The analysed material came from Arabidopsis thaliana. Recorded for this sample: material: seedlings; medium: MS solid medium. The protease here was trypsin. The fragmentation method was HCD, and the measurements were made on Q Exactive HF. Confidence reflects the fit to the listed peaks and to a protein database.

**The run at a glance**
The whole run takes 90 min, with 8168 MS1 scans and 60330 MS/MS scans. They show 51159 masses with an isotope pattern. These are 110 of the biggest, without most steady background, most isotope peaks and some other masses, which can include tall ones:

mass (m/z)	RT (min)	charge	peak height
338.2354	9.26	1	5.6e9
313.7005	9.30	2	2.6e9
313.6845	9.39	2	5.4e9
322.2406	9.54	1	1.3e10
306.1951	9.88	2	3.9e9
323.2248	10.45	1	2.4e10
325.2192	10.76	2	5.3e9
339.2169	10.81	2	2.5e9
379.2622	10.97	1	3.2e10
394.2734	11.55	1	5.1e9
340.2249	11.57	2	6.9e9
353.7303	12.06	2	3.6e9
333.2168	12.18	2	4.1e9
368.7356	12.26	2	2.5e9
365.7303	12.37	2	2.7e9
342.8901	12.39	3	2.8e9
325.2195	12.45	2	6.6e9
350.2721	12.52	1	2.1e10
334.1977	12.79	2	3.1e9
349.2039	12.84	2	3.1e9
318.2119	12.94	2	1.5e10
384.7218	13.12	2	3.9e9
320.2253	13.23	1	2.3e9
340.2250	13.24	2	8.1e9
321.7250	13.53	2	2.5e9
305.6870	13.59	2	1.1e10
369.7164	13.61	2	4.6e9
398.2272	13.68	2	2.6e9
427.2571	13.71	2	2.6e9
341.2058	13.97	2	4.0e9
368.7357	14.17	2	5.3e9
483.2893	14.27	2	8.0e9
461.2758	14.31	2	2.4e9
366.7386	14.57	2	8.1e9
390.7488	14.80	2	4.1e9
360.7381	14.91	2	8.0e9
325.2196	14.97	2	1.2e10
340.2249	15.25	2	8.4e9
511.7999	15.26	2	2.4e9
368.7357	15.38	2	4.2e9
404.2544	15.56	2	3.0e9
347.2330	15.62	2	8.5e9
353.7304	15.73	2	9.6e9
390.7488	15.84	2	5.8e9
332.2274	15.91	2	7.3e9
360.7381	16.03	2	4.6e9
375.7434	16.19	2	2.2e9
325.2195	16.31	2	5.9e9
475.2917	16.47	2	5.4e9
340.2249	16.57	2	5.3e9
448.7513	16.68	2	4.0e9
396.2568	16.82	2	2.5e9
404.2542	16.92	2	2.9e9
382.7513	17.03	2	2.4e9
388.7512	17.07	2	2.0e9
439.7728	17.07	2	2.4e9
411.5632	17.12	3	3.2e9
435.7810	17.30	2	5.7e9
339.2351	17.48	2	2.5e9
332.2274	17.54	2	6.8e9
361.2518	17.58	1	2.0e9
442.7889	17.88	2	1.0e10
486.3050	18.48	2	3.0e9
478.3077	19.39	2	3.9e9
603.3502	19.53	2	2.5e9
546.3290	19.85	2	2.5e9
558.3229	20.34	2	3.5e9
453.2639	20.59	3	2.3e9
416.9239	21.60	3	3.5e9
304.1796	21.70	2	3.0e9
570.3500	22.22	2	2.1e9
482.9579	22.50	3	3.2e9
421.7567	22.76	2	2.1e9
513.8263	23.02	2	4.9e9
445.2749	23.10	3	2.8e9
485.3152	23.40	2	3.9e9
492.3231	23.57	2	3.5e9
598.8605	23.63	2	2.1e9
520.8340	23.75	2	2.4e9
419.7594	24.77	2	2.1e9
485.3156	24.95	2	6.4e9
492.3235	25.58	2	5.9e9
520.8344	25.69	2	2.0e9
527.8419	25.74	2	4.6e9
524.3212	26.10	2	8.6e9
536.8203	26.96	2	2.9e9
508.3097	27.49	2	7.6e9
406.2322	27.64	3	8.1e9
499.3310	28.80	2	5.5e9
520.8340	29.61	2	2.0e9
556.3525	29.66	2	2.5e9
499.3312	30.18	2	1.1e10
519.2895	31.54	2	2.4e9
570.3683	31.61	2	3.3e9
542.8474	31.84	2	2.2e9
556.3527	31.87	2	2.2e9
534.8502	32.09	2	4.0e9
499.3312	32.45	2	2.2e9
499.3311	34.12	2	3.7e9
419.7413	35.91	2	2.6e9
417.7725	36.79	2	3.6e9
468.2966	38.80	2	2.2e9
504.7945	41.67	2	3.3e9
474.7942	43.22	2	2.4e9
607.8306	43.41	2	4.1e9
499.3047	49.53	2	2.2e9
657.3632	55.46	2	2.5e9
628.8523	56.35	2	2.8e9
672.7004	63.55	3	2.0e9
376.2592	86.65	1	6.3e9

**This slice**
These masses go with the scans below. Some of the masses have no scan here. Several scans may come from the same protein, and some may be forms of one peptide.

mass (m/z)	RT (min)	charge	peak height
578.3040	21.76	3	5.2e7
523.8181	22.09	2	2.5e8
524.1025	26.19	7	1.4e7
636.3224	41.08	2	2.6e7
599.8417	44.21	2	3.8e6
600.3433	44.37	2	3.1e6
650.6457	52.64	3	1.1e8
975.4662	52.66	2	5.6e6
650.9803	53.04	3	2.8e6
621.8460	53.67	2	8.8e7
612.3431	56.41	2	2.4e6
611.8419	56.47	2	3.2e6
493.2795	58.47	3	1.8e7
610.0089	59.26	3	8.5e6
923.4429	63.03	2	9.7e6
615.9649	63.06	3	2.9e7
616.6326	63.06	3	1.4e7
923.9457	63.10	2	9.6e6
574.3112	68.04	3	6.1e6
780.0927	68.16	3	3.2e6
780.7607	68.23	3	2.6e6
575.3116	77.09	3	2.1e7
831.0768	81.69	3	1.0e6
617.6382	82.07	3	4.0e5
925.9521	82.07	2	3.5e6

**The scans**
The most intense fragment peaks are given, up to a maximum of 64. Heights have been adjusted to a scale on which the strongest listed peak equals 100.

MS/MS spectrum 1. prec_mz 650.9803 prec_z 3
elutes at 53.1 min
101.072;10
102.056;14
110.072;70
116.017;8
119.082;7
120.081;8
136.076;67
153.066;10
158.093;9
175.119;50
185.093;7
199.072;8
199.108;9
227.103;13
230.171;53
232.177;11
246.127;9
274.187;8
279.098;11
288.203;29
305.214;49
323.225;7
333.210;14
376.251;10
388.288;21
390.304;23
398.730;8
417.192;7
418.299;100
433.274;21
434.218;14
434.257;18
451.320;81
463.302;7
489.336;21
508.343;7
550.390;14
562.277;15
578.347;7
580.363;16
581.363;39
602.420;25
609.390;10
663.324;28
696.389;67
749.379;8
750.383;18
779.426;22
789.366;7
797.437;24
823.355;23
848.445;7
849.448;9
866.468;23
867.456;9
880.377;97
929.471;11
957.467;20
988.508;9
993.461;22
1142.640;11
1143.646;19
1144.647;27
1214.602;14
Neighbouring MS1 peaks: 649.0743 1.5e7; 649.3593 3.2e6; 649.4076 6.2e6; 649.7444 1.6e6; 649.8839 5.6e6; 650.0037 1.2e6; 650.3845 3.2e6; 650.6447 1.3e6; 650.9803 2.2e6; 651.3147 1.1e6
Peaks accounted for: 101.072 = Imm-Q, 136.076 = Imm-Y, 158.093 = y(1)-17, 175.119 = y(1), 274.187 = y(2), 279.098 = internal-YD, 305.214 = tag ion, 390.304 = a(1), 417.192 = y(3)-17, 418.299 = b(1), 434.218 = y(3), 562.277 = y(4), 581.363 = b(2), 663.324 = y(5), 696.389 = b(3), 779.426 = b(4)-18, 797.437 = b(4), 823.355 = y(6), 880.377 = y(7), 929.471 = a(5), 957.467 = b(5), 993.461 = y(8)
Suggested sequence: (tmtpro)-IYDTC(cam)IGC(cam)TQC(cam)VR as its M+1 isotope (near certain, 99%)
Source protein: Photosystem I iron-sulfur center (psaC, P62090)

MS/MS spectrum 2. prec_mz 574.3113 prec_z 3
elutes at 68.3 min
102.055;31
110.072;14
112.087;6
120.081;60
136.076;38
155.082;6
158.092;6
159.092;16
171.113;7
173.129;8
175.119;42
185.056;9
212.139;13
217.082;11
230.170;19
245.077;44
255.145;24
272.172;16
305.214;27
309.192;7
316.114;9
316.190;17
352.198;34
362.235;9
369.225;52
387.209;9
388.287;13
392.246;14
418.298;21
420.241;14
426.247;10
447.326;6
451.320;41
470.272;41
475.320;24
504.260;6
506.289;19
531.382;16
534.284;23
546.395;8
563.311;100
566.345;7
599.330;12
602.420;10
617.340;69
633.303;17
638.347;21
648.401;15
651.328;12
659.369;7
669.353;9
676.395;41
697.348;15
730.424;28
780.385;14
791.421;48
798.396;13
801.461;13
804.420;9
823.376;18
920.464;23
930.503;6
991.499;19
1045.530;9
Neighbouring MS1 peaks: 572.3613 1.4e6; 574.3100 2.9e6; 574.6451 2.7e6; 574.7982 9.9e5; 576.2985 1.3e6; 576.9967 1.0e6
Peaks accounted for: 102.055 = Imm-E, 112.087 = Imm-R-17, 120.081 = Imm-F, 158.092 = y(1)-17, 171.113 = internal-GI, 175.119 = y(1), 217.082 = internal-DE-28, 245.077 = internal-DE, 255.145 = y(2)-17, 272.172 = y(2), 305.214 = tag ion, 316.114 = internal-DEA, 352.198 = y(3)-17, 369.225 = y(3), 392.246 = b(1), 470.272 = y(4), 506.289 = b(2), 563.311 = b(3), 599.330 = y(5)-18, 617.340 = y(5), 648.401 = a(4), 659.369 = b(4)-17, 676.395 = b(4), 730.424 = y(6), 791.421 = b(5), 801.461 = y(7), 920.464 = b(6), 930.503 = y(8), 991.499 = b(7), 1045.530 = y(9)
Suggested sequence: (tmtpro)-SNGIDEALFTPPR (near certain, 99%)
Source protein: 12-oxophytodienoate reductase 1 (OPR1, Q8LAH7)

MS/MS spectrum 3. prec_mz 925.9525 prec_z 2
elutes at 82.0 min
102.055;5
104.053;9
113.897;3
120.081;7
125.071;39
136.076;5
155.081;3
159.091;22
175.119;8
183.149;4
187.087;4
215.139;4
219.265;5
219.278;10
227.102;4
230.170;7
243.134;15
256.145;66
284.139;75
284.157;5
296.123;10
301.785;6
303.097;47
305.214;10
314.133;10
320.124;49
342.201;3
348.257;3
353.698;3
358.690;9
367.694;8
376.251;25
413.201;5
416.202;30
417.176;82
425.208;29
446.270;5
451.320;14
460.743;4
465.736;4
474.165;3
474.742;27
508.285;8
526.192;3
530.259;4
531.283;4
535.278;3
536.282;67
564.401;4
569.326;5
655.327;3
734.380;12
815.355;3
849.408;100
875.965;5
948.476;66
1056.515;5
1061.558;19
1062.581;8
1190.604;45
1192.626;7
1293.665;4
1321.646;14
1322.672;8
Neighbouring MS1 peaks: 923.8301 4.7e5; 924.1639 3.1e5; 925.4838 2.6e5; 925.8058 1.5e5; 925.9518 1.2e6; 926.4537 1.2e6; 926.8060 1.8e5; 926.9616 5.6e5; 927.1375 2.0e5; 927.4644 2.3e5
Peaks accounted for: 102.055 = Imm-E, 104.053 = Imm-M, 159.091 = Imm-W, 215.139 = internal-LE-28, 243.134 = internal-LE, 256.145 = internal-PW-28, 284.139 = internal-PW, 296.123 = internal-PTD-18, 305.214 = tag ion, 314.133 = internal-PTD, 320.124 = y(2), 342.201 = internal-VLE, 348.257 = a(1), 376.251 = b(1), 413.201 = internal-PTDV, 417.176 = y(3), 474.165 = internal-C(cam)PTD, 508.285 = a(2), 530.259 = y(4), 536.282 = b(2), 655.327 = internal-PTDVLE, 734.380 = b(4), 849.408 = b(5), 948.476 = b(6), 1061.558 = b(7), 1190.604 = b(8), 1321.646 = b(9)
Suggested sequence: (tmtpro)-AC(cam)PTDVLEMIPWD (near certain, 99%)
Source protein: Photosystem I iron-sulfur center (psaC, P62090)

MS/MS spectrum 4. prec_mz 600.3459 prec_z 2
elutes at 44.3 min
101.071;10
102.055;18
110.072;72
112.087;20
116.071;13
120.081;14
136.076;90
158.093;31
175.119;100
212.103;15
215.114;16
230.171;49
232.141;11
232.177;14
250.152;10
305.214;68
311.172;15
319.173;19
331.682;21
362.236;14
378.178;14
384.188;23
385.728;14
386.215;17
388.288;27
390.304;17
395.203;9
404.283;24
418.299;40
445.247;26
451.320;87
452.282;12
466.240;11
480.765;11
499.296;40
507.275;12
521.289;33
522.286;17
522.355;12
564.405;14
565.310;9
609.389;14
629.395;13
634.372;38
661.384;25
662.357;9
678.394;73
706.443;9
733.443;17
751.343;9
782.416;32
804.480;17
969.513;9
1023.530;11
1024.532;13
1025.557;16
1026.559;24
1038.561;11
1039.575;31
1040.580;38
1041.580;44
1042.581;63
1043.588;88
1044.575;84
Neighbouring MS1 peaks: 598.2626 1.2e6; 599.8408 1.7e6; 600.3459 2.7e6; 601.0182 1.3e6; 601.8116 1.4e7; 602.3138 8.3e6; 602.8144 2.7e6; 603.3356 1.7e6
Peaks accounted for: 112.087 = Imm-R-17, 136.076 = Imm-Y, 158.093 = y(1)-17, 175.119 = y(1), 215.114 = y(2)-17, 232.141 = y(2), 305.214 = tag ion, 378.178 = y(3)-17, 395.203 = y(3), 466.240 = y(4), 521.289 = b(2), 565.310 = y(5), 634.372 = b(3), 678.394 = y(6), 733.443 = b(4), 804.480 = b(5)
Suggested sequence: (tmtpro)-TDLVAYGR as its M+1 isotope (near certain, 99%)
Source protein: 12-oxophytodienoate reductase 1 (OPR1, Q8LAH7) (or a close relative)

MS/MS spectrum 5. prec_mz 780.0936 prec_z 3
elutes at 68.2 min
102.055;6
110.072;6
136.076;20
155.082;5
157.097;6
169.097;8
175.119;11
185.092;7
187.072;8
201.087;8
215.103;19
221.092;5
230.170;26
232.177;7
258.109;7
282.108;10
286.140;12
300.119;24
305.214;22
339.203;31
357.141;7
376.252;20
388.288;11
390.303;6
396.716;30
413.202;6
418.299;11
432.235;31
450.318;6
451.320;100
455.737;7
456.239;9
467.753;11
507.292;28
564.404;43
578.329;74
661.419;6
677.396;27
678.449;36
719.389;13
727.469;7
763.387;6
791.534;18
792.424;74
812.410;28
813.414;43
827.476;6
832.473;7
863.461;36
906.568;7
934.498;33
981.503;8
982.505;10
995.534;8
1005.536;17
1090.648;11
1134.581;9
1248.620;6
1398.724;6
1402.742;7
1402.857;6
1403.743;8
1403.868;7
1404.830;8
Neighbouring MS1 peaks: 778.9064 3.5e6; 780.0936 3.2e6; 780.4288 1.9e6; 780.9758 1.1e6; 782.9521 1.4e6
Peaks accounted for: 102.055 = Imm-E, 155.082 = internal-GP, 157.097 = internal-PS-28, 185.092 = internal-PS, 187.072 = internal-DA, 201.087 = internal-AE, 215.103 = internal-VD, 258.109 = internal-DAA, 282.108 = internal-PSD-18, 286.140 = internal-AVD, 300.119 = internal-PSD, 305.214 = tag ion, 357.141 = internal-GPSD, 376.252 = b(1), 413.202 = internal-PSDL, 451.320 = y(1), 507.292 = b(2), 564.404 = y(2), 578.329 = b(3), 661.419 = y(3)-17, 677.396 = b(4), 678.449 = y(3), 791.534 = y(4), 792.424 = b(5), 863.461 = b(6), 934.498 = b(7), 1005.536 = b(8), 1090.648 = y(7), 1134.581 = b(9), 1248.620 = b(11)
Suggested sequence: (tmtpro)-AMAVDAAAEGGPSDLNLK(tmtpro) (near certain, 99%)
Source protein: UDP-glycosyltransferase 75C1 (UGT75C1, Q0WW21)

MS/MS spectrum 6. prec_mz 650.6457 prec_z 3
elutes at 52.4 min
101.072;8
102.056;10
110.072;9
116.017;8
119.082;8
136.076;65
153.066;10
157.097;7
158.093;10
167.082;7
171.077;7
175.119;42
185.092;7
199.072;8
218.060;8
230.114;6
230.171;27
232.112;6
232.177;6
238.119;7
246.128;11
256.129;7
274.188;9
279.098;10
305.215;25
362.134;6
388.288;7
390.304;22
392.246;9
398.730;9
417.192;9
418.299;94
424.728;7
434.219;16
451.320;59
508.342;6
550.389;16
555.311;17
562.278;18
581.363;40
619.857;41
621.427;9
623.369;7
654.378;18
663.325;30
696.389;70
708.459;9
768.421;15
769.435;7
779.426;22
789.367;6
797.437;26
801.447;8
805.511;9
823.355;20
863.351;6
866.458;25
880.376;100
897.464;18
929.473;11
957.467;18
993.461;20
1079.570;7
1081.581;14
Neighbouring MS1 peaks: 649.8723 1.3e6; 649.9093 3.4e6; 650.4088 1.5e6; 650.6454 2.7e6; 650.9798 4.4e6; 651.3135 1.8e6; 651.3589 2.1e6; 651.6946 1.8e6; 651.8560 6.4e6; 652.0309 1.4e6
Peaks accounted for: 101.072 = Imm-Q, 136.076 = Imm-Y, 158.093 = y(1)-17, 175.119 = y(1), 218.060 = internal-GC(cam), 230.114 = internal-TQ, 274.188 = y(2), 279.098 = internal-YD, 305.215 = tag ion, 390.304 = a(1), 417.192 = y(3)-17, 418.299 = b(1), 434.219 = y(3), 562.278 = y(4), 581.363 = b(2), 663.325 = y(5), 696.389 = b(3), 779.426 = b(4)-18, 797.437 = b(4), 823.355 = y(6), 863.351 = y(7)-17, 880.376 = y(7), 929.473 = a(5), 957.467 = b(5), 993.461 = y(8)
Suggested sequence: (tmtpro)-IYDTC(cam)IGC(cam)TQC(cam)VR (near certain, 99%)
Source protein: Photosystem I iron-sulfur center (psaC, P62090)

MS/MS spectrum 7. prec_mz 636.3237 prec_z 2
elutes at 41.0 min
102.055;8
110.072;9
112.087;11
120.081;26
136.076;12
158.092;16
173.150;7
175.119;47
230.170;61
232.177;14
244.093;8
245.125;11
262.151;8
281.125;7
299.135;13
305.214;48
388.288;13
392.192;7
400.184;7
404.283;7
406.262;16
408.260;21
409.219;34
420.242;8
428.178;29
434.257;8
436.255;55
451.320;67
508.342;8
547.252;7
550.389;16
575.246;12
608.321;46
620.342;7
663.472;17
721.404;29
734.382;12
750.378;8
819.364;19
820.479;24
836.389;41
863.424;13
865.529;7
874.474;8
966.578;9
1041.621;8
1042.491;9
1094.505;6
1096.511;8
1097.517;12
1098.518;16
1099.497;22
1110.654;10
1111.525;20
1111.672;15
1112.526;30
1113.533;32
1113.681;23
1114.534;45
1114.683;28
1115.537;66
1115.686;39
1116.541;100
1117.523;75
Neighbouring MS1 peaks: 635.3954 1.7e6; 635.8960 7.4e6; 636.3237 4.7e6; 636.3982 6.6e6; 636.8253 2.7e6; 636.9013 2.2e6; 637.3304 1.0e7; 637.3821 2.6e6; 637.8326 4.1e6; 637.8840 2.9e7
Peaks accounted for: 102.055 = Imm-E, 112.087 = Imm-R-17, 120.081 = Imm-F, 158.092 = y(1)-17, 175.119 = y(1), 245.125 = y(2)-17, 262.151 = y(2), 281.125 = internal-PSN-18, 299.135 = internal-PSN, 305.214 = tag ion, 392.192 = y(3)-17, 408.260 = a(1), 409.219 = y(3), 428.178 = internal-PSNE, 436.255 = b(1), 575.246 = internal-PSNEF, 620.342 = b(3), 734.382 = b(4), 819.364 = y(7)-17, 836.389 = y(7), 863.424 = b(5), 1097.517 = b(7), 1098.518 = b(7) isotope
Suggested sequence: (tmtpro)-MPSNEFSR (near certain, 99%)
Source protein: Proliferating cellular nuclear antigen 1 (PCNA, Q9M7Q7)

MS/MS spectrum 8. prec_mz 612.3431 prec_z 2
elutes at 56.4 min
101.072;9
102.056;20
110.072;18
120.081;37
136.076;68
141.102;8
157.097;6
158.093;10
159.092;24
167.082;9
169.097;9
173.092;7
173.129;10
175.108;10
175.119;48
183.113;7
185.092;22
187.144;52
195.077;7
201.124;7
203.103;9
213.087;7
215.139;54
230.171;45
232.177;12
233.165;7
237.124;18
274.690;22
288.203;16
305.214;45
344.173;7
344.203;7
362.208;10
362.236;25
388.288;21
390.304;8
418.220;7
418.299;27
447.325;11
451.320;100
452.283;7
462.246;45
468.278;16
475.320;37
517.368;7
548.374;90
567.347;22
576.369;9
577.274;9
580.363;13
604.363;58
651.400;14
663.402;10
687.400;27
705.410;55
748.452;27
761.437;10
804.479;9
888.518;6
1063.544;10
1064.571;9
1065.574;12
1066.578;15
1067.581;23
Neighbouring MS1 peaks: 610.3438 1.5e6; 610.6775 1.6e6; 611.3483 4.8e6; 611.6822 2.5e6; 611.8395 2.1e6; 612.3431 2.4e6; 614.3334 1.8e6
Peaks accounted for: 102.056 = Imm-E, 158.093 = y(1)-17, 159.092 = Imm-W, 175.119 = y(1), 305.214 = tag ion, 344.173 = y(2)-17, 390.304 = a(1), 418.299 = b(1), 462.246 = y(3), 517.368 = b(2), 577.274 = y(4), 761.437 = b(4)
Suggested sequence: (tmtpro)-LVEDTWR as its M+1 isotope (toss-up, 60%) / other (toss-up, 40%)
Source protein: UDP-glycosyltransferase 75C1 (UGT75C1, Q0WW21), if the peptide is right

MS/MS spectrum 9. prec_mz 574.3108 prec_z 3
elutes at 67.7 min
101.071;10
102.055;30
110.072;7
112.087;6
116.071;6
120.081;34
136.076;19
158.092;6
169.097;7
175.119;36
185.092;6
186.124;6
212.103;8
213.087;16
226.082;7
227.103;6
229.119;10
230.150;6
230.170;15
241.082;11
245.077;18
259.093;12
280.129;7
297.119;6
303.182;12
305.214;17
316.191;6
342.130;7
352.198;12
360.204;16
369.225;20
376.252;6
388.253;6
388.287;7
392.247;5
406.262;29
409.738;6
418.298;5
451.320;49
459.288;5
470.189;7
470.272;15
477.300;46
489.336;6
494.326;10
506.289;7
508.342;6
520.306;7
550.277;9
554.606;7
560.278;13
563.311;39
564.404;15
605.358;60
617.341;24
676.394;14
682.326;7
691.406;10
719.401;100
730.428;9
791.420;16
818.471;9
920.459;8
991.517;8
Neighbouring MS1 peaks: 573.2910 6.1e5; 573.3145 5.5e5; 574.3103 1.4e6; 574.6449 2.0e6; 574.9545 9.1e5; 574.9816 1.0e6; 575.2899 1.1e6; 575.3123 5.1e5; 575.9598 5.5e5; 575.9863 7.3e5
The same precursor as scan 2. Recurring here: scan 2's b(4), b(5), b(6), y(1), y(3), y(4), y(5) and y(6).
Peaks accounted for: 102.055 = Imm-E, 112.087 = Imm-R-17, 120.081 = Imm-F, 158.092 = y(1)-17, 175.119 = y(1), 305.214 = tag ion, 352.198 = y(3)-17, 369.225 = y(3), 392.247 = b(1), 470.272 = y(4), 506.289 = b(2), 563.311 = b(3), 617.341 = y(5), 676.394 = b(4), 730.428 = y(6), 791.420 = b(5), 920.459 = b(6)
Suggested sequence: (tmtpro)-SNGIDEALFTPPR (near certain, 99%)
Source protein: 12-oxophytodienoate reductase 1 (OPR1, Q8LAH7)

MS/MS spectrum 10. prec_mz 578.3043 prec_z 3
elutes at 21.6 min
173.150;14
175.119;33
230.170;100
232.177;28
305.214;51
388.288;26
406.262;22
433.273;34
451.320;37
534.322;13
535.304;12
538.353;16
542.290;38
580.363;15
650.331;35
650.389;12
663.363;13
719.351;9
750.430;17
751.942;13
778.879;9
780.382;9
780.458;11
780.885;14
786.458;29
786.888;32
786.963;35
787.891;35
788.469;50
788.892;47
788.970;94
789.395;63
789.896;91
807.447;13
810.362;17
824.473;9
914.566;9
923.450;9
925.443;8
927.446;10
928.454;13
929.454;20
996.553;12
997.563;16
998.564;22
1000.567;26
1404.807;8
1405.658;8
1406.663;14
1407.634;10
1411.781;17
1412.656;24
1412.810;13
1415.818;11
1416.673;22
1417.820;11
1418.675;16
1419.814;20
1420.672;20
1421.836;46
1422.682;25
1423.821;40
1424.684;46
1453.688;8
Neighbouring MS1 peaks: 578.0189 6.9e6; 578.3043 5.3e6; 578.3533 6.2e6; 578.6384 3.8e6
Peaks accounted for: 175.119 = y(1), 305.214 = tag ion, 406.262 = b(1), 535.304 = b(2), 542.290 = y(6)^2, 650.331 = b(3), 750.430 = y(3)-17, 807.447 = y(4)-17, 810.362 = b(4), 824.473 = y(4)
Suggested sequence: (tmtpro)-TEDC(cam)VGC(cam)K(tmtpro)R (very likely, 90%)
Source protein: Photosystem I iron-sulfur center (psaC, P62090)

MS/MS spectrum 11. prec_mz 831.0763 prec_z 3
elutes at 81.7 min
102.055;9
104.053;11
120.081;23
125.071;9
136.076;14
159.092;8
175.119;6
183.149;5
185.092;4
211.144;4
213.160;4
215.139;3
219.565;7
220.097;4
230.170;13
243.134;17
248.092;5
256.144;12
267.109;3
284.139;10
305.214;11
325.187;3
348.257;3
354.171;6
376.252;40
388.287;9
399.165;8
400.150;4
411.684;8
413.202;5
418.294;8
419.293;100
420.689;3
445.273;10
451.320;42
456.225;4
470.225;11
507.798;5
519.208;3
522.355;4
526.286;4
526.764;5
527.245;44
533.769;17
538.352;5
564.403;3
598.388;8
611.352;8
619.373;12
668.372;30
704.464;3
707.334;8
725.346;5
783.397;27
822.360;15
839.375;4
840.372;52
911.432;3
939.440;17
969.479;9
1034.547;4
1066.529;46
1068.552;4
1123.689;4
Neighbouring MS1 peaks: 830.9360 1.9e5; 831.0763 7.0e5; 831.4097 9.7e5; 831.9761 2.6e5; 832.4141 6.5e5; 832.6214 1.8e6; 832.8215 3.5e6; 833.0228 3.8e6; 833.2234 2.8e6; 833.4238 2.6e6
Peaks accounted for: 102.055 = Imm-E, 104.053 = Imm-M, 159.092 = Imm-W, 183.149 = internal-IP-28, 211.144 = internal-IP, 213.160 = internal-VL, 215.139 = internal-LE-28, 243.134 = internal-LE, 256.144 = internal-PW-28, 284.139 = internal-PW, 305.214 = tag ion, 348.257 = a(1), 376.252 = b(1), 399.165 = internal-PWD, 413.202 = internal-PTDV, 451.320 = y(1), 526.286 = internal-PTDVL, 527.245 = b(2), 533.769 = y(6)^2, 611.352 = y(2), 668.372 = y(3), 707.334 = b(4)-18, 725.346 = b(4), 783.397 = y(4), 822.360 = b(5)-18, 840.372 = b(5), 939.440 = b(6), 969.479 = y(5), 1066.529 = y(6)
Suggested sequence: (tmtpro)-AC(triox)PTDVLEMIPWDGC(cam)K(tmtpro) (very likely, 90%)
Source protein: Photosystem I iron-sulfur center (psaC, P62090)

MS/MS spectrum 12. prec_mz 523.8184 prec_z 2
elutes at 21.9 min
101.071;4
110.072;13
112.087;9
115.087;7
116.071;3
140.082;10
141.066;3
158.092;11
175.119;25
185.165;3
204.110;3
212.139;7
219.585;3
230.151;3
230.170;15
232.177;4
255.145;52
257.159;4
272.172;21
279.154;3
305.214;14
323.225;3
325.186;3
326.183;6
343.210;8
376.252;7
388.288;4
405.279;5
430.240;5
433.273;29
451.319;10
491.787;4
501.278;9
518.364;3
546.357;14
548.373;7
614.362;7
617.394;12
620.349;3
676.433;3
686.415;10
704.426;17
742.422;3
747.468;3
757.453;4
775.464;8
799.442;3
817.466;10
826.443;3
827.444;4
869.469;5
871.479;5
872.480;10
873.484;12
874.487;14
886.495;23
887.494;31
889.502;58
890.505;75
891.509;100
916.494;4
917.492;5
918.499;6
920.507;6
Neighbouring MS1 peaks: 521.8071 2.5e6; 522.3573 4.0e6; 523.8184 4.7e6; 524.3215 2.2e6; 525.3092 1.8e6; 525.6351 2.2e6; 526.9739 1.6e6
Peaks accounted for: 101.071 = Imm-Q, 112.087 = Imm-R-17, 158.092 = y(1)-17, 175.119 = y(1), 255.145 = y(2)-17, 272.172 = y(2), 305.214 = tag ion, 326.183 = y(3)-17, 343.210 = y(3), 405.279 = a(1), 430.240 = y(4), 433.273 = b(1), 501.278 = y(5), 518.364 = a(2), 546.357 = b(2), 614.362 = y(6), 617.394 = b(3), 676.433 = a(4), 686.415 = b(4)-18, 704.426 = b(4), 747.468 = a(5), 757.453 = b(5)-18, 775.464 = b(5)
Suggested sequence: (tmtpro)-QIASAPR (near certain, 99%)
Source protein: Photosystem I iron-sulfur center (psaC, P62090)

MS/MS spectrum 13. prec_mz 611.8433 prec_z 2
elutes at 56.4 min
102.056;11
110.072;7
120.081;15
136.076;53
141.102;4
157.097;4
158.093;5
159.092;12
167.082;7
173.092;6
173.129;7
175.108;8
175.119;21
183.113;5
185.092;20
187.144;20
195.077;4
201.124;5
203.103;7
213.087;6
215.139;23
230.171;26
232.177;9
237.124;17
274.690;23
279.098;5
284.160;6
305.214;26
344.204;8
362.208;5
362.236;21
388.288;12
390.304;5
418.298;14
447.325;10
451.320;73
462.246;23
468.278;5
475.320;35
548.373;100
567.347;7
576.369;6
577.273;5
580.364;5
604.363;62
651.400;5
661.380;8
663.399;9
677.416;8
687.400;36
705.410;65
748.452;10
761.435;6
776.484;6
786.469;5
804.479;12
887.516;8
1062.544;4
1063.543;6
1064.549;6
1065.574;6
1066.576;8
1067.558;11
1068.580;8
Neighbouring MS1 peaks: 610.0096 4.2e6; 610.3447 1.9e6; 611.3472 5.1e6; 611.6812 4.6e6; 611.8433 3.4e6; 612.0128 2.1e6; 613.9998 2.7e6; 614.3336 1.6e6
Peaks accounted for: 102.056 = Imm-E, 158.093 = y(1)-17, 159.092 = Imm-W, 175.119 = y(1), 305.214 = tag ion, 390.304 = a(1), 418.298 = b(1), 462.246 = y(3), 577.273 = y(4), 761.435 = b(4)
Suggested sequence: (tmtpro)-LVEDTWR (very likely, 90%)
Source protein: UDP-glycosyltransferase 75C1 (UGT75C1, Q0WW21)
Another precursor seems to contribute: (tmtpro)-GIETVTTYDPK(tmtpro)/3 at m/z 611.35, with 451.320 = y(1), 475.320 = b(2), 548.373 = y(2), 604.363 = b(3), 663.399 = y(3), 705.410 = b(4), 804.479 = b(5)

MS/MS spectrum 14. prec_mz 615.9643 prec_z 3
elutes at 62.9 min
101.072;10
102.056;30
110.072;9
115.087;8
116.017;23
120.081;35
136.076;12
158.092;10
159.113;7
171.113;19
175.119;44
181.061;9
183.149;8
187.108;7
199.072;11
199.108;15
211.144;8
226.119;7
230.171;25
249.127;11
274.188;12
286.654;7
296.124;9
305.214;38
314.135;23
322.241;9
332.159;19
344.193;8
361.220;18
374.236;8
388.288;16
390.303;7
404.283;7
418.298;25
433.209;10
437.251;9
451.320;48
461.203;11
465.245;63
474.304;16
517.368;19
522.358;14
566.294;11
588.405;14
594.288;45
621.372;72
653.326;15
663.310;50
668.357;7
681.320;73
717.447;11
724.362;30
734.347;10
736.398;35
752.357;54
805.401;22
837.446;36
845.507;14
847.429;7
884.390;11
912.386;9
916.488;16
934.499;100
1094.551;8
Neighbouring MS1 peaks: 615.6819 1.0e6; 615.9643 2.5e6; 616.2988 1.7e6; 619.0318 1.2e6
Peaks accounted for: 102.056 = Imm-E, 120.081 = Imm-F, 158.092 = y(1)-17, 159.113 = internal-SV-28, 171.113 = internal-PT-28, 175.119 = y(1), 187.108 = internal-SV, 199.108 = internal-PT, 274.188 = y(2), 296.124 = internal-PTD-18, 305.214 = tag ion, 314.135 = internal-PTD, 344.193 = y(3)-17, 361.220 = y(3), 437.251 = a(1), 461.203 = internal-PTDF, 465.245 = b(1), 474.304 = y(4), 566.294 = a(2), 594.288 = b(2), 621.372 = y(5), 653.326 = a(3), 663.310 = b(3)-18, 681.320 = b(3), 724.362 = a(4), 734.347 = b(4)-18, 736.398 = y(6), 752.357 = b(4), 837.446 = y(7), 884.390 = a(5), 912.386 = b(5), 916.488 = y(8)-18, 934.499 = y(8)
Suggested sequence: (tmtpro)-C(cam)ESAC(cam)PTDFLSVR (near certain, 99%)
Source protein: Photosystem I iron-sulfur center (psaC, P62090)

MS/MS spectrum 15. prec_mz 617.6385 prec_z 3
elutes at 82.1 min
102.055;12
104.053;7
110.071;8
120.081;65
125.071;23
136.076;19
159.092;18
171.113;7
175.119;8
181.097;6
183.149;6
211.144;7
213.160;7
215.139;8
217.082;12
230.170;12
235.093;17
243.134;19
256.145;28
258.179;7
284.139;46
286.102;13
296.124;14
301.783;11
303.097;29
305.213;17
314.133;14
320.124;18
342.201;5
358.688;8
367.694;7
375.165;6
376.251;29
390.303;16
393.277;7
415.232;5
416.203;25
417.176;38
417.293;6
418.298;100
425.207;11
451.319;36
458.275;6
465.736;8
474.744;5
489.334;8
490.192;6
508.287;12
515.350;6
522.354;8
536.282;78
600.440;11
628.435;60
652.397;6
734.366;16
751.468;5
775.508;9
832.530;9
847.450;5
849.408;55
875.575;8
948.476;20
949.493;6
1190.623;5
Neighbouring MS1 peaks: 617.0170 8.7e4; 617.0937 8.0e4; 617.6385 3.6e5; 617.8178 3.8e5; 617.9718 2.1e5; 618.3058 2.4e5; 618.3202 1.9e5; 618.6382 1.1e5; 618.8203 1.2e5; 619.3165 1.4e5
The same neutral mass as scan 3, in a different charge state and at about the same time. The peaks in common include that scan's b(1), b(2), b(5), b(6), y(2) and y(3).
Peaks accounted for: 102.055 = Imm-E, 104.053 = Imm-M, 159.092 = Imm-W, 296.124 = internal-PTD-18, 305.213 = tag ion, 314.133 = internal-PTD, 320.124 = y(2), 342.201 = internal-VLE, 376.251 = b(1), 417.176 = y(3), 508.287 = a(2), 536.282 = b(2), 849.408 = b(5), 948.476 = b(6)
Suggested sequence: (tmtpro)-AC(cam)PTDVLEMIPWD (near certain, 99%)
Source protein: Photosystem I iron-sulfur center (psaC, P62090)

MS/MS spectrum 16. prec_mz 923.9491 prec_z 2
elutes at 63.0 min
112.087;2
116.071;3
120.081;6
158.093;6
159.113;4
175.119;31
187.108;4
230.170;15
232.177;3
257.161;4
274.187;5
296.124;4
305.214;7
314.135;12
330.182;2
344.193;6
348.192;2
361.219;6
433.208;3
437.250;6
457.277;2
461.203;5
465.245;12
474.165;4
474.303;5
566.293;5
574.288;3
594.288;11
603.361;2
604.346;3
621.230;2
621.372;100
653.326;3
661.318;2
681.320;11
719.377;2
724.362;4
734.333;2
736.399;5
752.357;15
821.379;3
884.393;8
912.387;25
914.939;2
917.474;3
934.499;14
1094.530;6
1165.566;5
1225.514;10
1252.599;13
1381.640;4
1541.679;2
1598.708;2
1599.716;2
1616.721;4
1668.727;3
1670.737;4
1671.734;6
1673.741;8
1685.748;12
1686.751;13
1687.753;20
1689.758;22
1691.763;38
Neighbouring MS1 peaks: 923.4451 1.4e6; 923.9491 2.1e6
Peaks accounted for: 112.087 = Imm-R-17, 120.081 = Imm-F, 158.093 = y(1)-17, 159.113 = internal-SV-28, 175.119 = y(1), 187.108 = internal-SV, 257.161 = y(2)-17, 274.187 = y(2), 296.124 = internal-PTD-18, 305.214 = tag ion, 314.135 = internal-PTD, 330.182 = internal-FLS-18, 344.193 = y(3)-17, 348.192 = internal-FLS, 361.219 = y(3), 437.250 = a(1), 457.277 = y(4)-17, 461.203 = internal-PTDF, 465.245 = b(1), 474.165 = internal-C(cam)PTD, 474.303 = y(4), 566.293 = a(2), 574.288 = y(10)-18^2, 594.288 = b(2), 603.361 = y(5)-18, 604.346 = y(5)-17, 621.372 = y(5), 653.326 = a(3), 661.318 = internal-PTDFLS, 681.320 = b(3), 719.377 = y(6)-17, 724.362 = a(4), 736.399 = y(6), 752.357 = b(4), 884.393 = a(5), 912.387 = b(5), 917.474 = y(8)-17, 934.499 = y(8), 1094.530 = y(9), 1165.566 = y(10), 1225.514 = b(8), 1252.599 = y(11), 1381.640 = y(12)
Suggested sequence: (tmtpro)-C(cam)ESAC(cam)PTDFLSVR as its M+1 isotope (near certain, 99%)
Source protein: Photosystem I iron-sulfur center (psaC, P62090)

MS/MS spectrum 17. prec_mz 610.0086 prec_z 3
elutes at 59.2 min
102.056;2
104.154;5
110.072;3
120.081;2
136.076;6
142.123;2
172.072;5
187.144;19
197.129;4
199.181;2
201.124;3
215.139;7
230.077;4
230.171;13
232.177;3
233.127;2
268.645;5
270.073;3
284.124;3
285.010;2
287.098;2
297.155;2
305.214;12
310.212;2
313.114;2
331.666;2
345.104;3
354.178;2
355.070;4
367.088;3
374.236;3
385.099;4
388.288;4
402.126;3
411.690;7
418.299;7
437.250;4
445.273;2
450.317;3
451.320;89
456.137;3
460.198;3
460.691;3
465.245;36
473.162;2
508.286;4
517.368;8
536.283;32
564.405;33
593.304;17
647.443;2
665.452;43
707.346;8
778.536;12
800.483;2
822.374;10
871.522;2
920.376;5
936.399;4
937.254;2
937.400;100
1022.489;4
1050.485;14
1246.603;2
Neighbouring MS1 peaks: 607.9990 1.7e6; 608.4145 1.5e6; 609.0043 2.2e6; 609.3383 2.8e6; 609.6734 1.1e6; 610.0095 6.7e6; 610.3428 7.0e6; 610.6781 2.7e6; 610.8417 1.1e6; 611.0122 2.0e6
Peaks accounted for: 172.072 = internal-GN, 187.144 = internal-IT-28, 197.129 = internal-IT-18, 215.139 = internal-IT, 230.077 = internal-ND, 287.098 = internal-GND, 305.214 = tag ion, 345.104 = internal-NDD, 402.126 = internal-GNDD, 437.250 = a(1), 451.320 = y(1), 465.245 = b(1), 508.286 = a(2), 536.283 = b(2), 564.405 = y(2), 593.304 = b(3), 647.443 = y(3)-18, 665.452 = y(3), 707.346 = b(4), 778.536 = y(4), 822.374 = b(5), 920.376 = b(6)-17, 937.400 = b(6), 1022.489 = a(7), 1050.485 = b(7), 1246.603 = b(9)-18
Suggested sequence: (tmtpro)-C(cam)AGNDDIITIK(tmtpro) (near certain, 99%)
Source protein: Proliferating cellular nuclear antigen 1 (PCNA, Q9M7Q7) (or a close relative)

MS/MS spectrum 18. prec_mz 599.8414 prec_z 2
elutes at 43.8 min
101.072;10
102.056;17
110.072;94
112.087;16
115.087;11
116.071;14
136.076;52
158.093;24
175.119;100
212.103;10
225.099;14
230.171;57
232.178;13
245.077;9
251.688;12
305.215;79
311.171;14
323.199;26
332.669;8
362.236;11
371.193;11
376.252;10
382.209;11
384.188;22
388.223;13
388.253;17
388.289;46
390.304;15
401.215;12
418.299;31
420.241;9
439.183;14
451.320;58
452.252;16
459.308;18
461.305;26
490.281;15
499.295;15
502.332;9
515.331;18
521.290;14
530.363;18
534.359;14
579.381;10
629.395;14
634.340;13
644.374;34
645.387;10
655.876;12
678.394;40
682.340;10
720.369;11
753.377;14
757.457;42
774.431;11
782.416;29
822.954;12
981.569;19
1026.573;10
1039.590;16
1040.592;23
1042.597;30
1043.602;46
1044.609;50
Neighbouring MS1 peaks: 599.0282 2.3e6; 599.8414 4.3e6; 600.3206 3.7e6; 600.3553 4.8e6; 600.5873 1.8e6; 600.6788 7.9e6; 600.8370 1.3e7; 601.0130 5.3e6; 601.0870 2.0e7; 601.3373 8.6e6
Peaks accounted for: 112.087 = Imm-R-17, 136.076 = Imm-Y, 158.093 = y(1)-17, 175.119 = y(1), 305.215 = tag ion, 521.290 = b(2), 678.394 = y(6)
Suggested sequence: (tmtpro)-TDLVAYGR (toss-up, 45%) / other (toss-up, 55%)
Source protein: 12-oxophytodienoate reductase 1 (OPR1, Q8LAH7) (or a close relative), if the peptide is right

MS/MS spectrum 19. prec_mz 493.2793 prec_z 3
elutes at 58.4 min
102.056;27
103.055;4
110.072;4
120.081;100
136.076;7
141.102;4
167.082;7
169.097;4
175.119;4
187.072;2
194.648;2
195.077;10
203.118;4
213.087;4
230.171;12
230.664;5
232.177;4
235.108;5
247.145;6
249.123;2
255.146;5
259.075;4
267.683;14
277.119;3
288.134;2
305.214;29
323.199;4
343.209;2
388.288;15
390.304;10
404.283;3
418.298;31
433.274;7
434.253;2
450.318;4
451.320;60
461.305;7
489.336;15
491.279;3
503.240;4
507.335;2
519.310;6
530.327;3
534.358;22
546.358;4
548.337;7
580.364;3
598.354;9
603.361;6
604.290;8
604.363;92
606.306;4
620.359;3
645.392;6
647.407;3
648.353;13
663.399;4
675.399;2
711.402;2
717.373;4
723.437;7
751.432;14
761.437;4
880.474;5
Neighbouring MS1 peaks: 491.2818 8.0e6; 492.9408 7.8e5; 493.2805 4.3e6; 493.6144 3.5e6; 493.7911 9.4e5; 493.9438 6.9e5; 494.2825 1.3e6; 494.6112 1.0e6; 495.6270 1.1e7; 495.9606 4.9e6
Peaks accounted for: 102.056 = Imm-E, 120.081 = Imm-F, 187.072 = internal-AD, 249.123 = internal-FE-28, 277.119 = internal-FE, 305.214 = tag ion, 390.304 = a(1), 418.298 = b(1), 451.320 = y(1), 489.336 = b(2), 534.358 = y(2)-64, 598.354 = y(2), 604.363 = b(3), 663.399 = y(3)-64, 723.437 = a(4), 751.432 = b(4), 880.474 = b(5)
Suggested sequence: (tmtpro)-IADFEM(ox)K(tmtpro) (near certain, 99%)
Source protein: Proliferating cellular nuclear antigen 1 (PCNA, Q9M7Q7) (or a close relative)

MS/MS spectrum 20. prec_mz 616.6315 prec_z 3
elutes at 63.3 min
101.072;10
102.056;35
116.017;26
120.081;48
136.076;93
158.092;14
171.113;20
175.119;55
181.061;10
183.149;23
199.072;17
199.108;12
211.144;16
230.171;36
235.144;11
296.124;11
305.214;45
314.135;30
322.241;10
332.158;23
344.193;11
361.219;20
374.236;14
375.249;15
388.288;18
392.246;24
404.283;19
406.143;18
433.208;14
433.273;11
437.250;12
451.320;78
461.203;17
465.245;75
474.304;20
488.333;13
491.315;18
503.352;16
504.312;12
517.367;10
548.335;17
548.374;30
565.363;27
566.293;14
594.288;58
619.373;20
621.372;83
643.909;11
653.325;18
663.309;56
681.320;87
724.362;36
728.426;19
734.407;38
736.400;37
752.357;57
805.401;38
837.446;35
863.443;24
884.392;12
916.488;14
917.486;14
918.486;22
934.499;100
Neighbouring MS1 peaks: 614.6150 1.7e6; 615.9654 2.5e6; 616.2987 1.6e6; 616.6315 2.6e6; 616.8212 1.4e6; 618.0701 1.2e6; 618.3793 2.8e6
Peaks accounted for: 102.056 = Imm-E, 120.081 = Imm-F, 158.092 = y(1)-17, 171.113 = internal-PT-28, 175.119 = y(1), 199.108 = internal-PT, 296.124 = internal-PTD-18, 305.214 = tag ion, 314.135 = internal-PTD, 344.193 = y(3)-17, 361.219 = y(3), 437.250 = a(1), 461.203 = internal-PTDF, 465.245 = b(1), 474.304 = y(4), 566.293 = a(2), 594.288 = b(2), 621.372 = y(5), 653.325 = a(3), 663.309 = b(3)-18, 681.320 = b(3), 724.362 = a(4), 736.400 = y(6), 752.357 = b(4), 837.446 = y(7), 916.488 = y(8)-18, 917.486 = y(8)-18 isotope, 918.486 = y(8)-18 2nd isotope, 934.499 = y(8)
Suggested sequence: (tmtpro)-C(cam)ESAC(cam)PTDFLSVR as its M+2 isotope (near certain, 99%)
Source protein: Photosystem I iron-sulfur center (psaC, P62090)

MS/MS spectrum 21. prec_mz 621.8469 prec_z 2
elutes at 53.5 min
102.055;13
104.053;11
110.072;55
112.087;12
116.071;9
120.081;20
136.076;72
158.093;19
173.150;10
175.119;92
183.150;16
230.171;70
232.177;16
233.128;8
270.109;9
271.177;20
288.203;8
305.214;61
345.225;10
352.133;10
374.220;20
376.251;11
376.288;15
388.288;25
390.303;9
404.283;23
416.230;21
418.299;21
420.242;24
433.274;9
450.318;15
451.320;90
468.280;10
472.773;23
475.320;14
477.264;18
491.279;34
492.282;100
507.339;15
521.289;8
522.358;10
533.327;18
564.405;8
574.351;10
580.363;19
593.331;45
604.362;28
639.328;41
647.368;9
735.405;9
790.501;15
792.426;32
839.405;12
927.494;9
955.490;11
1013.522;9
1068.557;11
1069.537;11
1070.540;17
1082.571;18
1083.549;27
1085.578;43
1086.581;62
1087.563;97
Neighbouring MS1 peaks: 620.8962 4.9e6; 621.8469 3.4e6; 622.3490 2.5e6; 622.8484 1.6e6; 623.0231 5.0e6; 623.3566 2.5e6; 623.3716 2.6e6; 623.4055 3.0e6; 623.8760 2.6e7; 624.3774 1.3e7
Peaks accounted for: 102.055 = Imm-E, 104.053 = Imm-M, 112.087 = Imm-R-17, 136.076 = Imm-Y, 158.093 = y(1)-17, 175.119 = y(1), 271.177 = y(2)-17, 288.203 = y(2), 305.214 = tag ion, 352.133 = internal-MGY, 376.288 = a(1), 404.283 = b(1), 475.320 = b(2), 604.362 = b(3), 639.328 = y(5), 735.405 = b(4), 792.426 = b(5), 839.405 = y(7), 927.494 = a(6), 955.490 = b(6)
Suggested sequence: (tmtpro)-VAEMGYIR (near certain, 99%)
Source protein: Proliferating cellular nuclear antigen 1 (PCNA, Q9M7Q7) (or a close relative)

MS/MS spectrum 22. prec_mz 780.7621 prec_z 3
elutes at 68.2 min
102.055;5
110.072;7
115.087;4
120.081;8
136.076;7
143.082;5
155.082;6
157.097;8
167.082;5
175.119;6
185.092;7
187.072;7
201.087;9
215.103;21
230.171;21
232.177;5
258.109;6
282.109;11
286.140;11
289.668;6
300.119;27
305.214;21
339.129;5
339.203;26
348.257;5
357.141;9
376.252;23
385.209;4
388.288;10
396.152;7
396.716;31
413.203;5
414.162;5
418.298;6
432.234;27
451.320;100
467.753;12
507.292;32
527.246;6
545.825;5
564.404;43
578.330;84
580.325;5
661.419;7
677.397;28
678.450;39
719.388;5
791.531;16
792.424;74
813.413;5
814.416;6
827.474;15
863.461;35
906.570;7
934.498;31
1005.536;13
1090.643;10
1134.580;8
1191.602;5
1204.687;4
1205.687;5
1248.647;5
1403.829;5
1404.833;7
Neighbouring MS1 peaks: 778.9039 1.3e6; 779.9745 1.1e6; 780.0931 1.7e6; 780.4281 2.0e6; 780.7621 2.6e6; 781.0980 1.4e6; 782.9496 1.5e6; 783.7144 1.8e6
Peaks accounted for: 102.055 = Imm-E, 115.087 = internal-AA-28, 143.082 = internal-AA, 155.082 = internal-GP, 157.097 = internal-PS-28, 167.082 = internal-PS-18, 185.092 = internal-PS, 187.072 = internal-DA, 201.087 = internal-AE, 215.103 = internal-VD, 258.109 = internal-DAA, 282.109 = internal-PSD-18, 286.140 = internal-AVD, 300.119 = internal-PSD, 305.214 = tag ion, 348.257 = a(1), 357.141 = internal-GPSD, 376.252 = b(1), 413.203 = internal-PSDL, 451.320 = y(1), 507.292 = b(2), 527.246 = internal-PSDLN, 545.825 = y(7)^2, 564.404 = y(2), 578.330 = b(3), 661.419 = y(3)-17, 677.397 = b(4), 678.450 = y(3), 791.531 = y(4), 792.424 = b(5), 863.461 = b(6), 934.498 = b(7), 1005.536 = b(8), 1090.643 = y(7), 1134.580 = b(9), 1191.602 = b(10), 1204.687 = y(9), 1205.687 = y(9) isotope
Suggested sequence: (tmtpro)-AMAVDAAAEGGPSDLNLK(tmtpro) as its M+2 isotope (near certain, 99%)
Source protein: UDP-glycosyltransferase 75C1 (UGT75C1, Q0WW21)

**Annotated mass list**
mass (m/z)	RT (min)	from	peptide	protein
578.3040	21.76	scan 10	(tmtpro)-TEDC(cam)VGC(cam)K(tmtpro)R	psaC
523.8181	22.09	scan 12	(tmtpro)-QIASAPR	psaC
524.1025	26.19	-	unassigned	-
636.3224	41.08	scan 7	(tmtpro)-MPSNEFSR	PCNA
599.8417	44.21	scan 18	(tmtpro)-TDLVAYGR (only a guess)	OPR1 (or a close relative), if the peptide is right
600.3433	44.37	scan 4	(tmtpro)-TDLVAYGR as its M+1 isotope	OPR1 (or a close relative)
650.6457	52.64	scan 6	(tmtpro)-IYDTC(cam)IGC(cam)TQC(cam)VR	psaC
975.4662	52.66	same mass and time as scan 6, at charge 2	(tmtpro)-IYDTC(cam)IGC(cam)TQC(cam)VR	psaC
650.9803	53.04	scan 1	(tmtpro)-IYDTC(cam)IGC(cam)TQC(cam)VR as its M+1 isotope	psaC
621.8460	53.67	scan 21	(tmtpro)-VAEMGYIR	PCNA (or a close relative)
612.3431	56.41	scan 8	(tmtpro)-LVEDTWR as its M+1 isotope (uncertain)	UGT75C1, if the peptide is right
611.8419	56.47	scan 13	(tmtpro)-LVEDTWR	UGT75C1
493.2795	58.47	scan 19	(tmtpro)-IADFEM(ox)K(tmtpro)	PCNA (or a close relative)
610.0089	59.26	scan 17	(tmtpro)-C(cam)AGNDDIITIK(tmtpro)	PCNA (or a close relative)
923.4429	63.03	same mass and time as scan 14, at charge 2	(tmtpro)-C(cam)ESAC(cam)PTDFLSVR	psaC
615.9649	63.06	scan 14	(tmtpro)-C(cam)ESAC(cam)PTDFLSVR	psaC
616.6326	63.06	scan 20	(tmtpro)-C(cam)ESAC(cam)PTDFLSVR as its M+2 isotope	psaC
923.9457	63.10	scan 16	(tmtpro)-C(cam)ESAC(cam)PTDFLSVR as its M+1 isotope	psaC
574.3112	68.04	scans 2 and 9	(tmtpro)-SNGIDEALFTPPR	OPR1
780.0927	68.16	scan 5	(tmtpro)-AMAVDAAAEGGPSDLNLK(tmtpro)	UGT75C1
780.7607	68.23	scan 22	(tmtpro)-AMAVDAAAEGGPSDLNLK(tmtpro) as its M+2 isotope	UGT75C1
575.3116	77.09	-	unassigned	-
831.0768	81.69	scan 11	(tmtpro)-AC(triox)PTDVLEMIPWDGC(cam)K(tmtpro)	psaC
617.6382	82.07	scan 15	(tmtpro)-AC(cam)PTDVLEMIPWD	psaC
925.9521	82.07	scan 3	(tmtpro)-AC(cam)PTDVLEMIPWD	psaC

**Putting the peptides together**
- Scans 1, 3, 6, 10, 11, 12, 14, 15, 16 and 20: 6 peptides of Photosystem I iron-sulfur center (psaC, P62090). These scans cover residues 7-35 and 38-66 of its 81 residues.
- Scans 2, 4 and 9: 2 peptides of 12-oxophytodienoate reductase 1 (OPR1, Q8LAH7). These scans cover residues 139-151 and 320-327 of its 372 residues. 1 of the peptides could also come from a close relative. Scan 18 may belong here too.
- Scans 5, 13 and 22: 2 peptides of UDP-glycosyltransferase 75C1 (UGT75C1, Q0WW21). These scans cover residues 382-388 and 432-449 of its 456 residues. Scan 8 may belong here too.
- Scans 7, 17, 19 and 21: 4 peptides of Proliferating cellular nuclear antigen 1 (PCNA, Q9M7Q7). These scans cover residues 81-91, 111-117, 139-146 and 241-248 of its 263 residues. 3 of the peptides could also come from a close relative.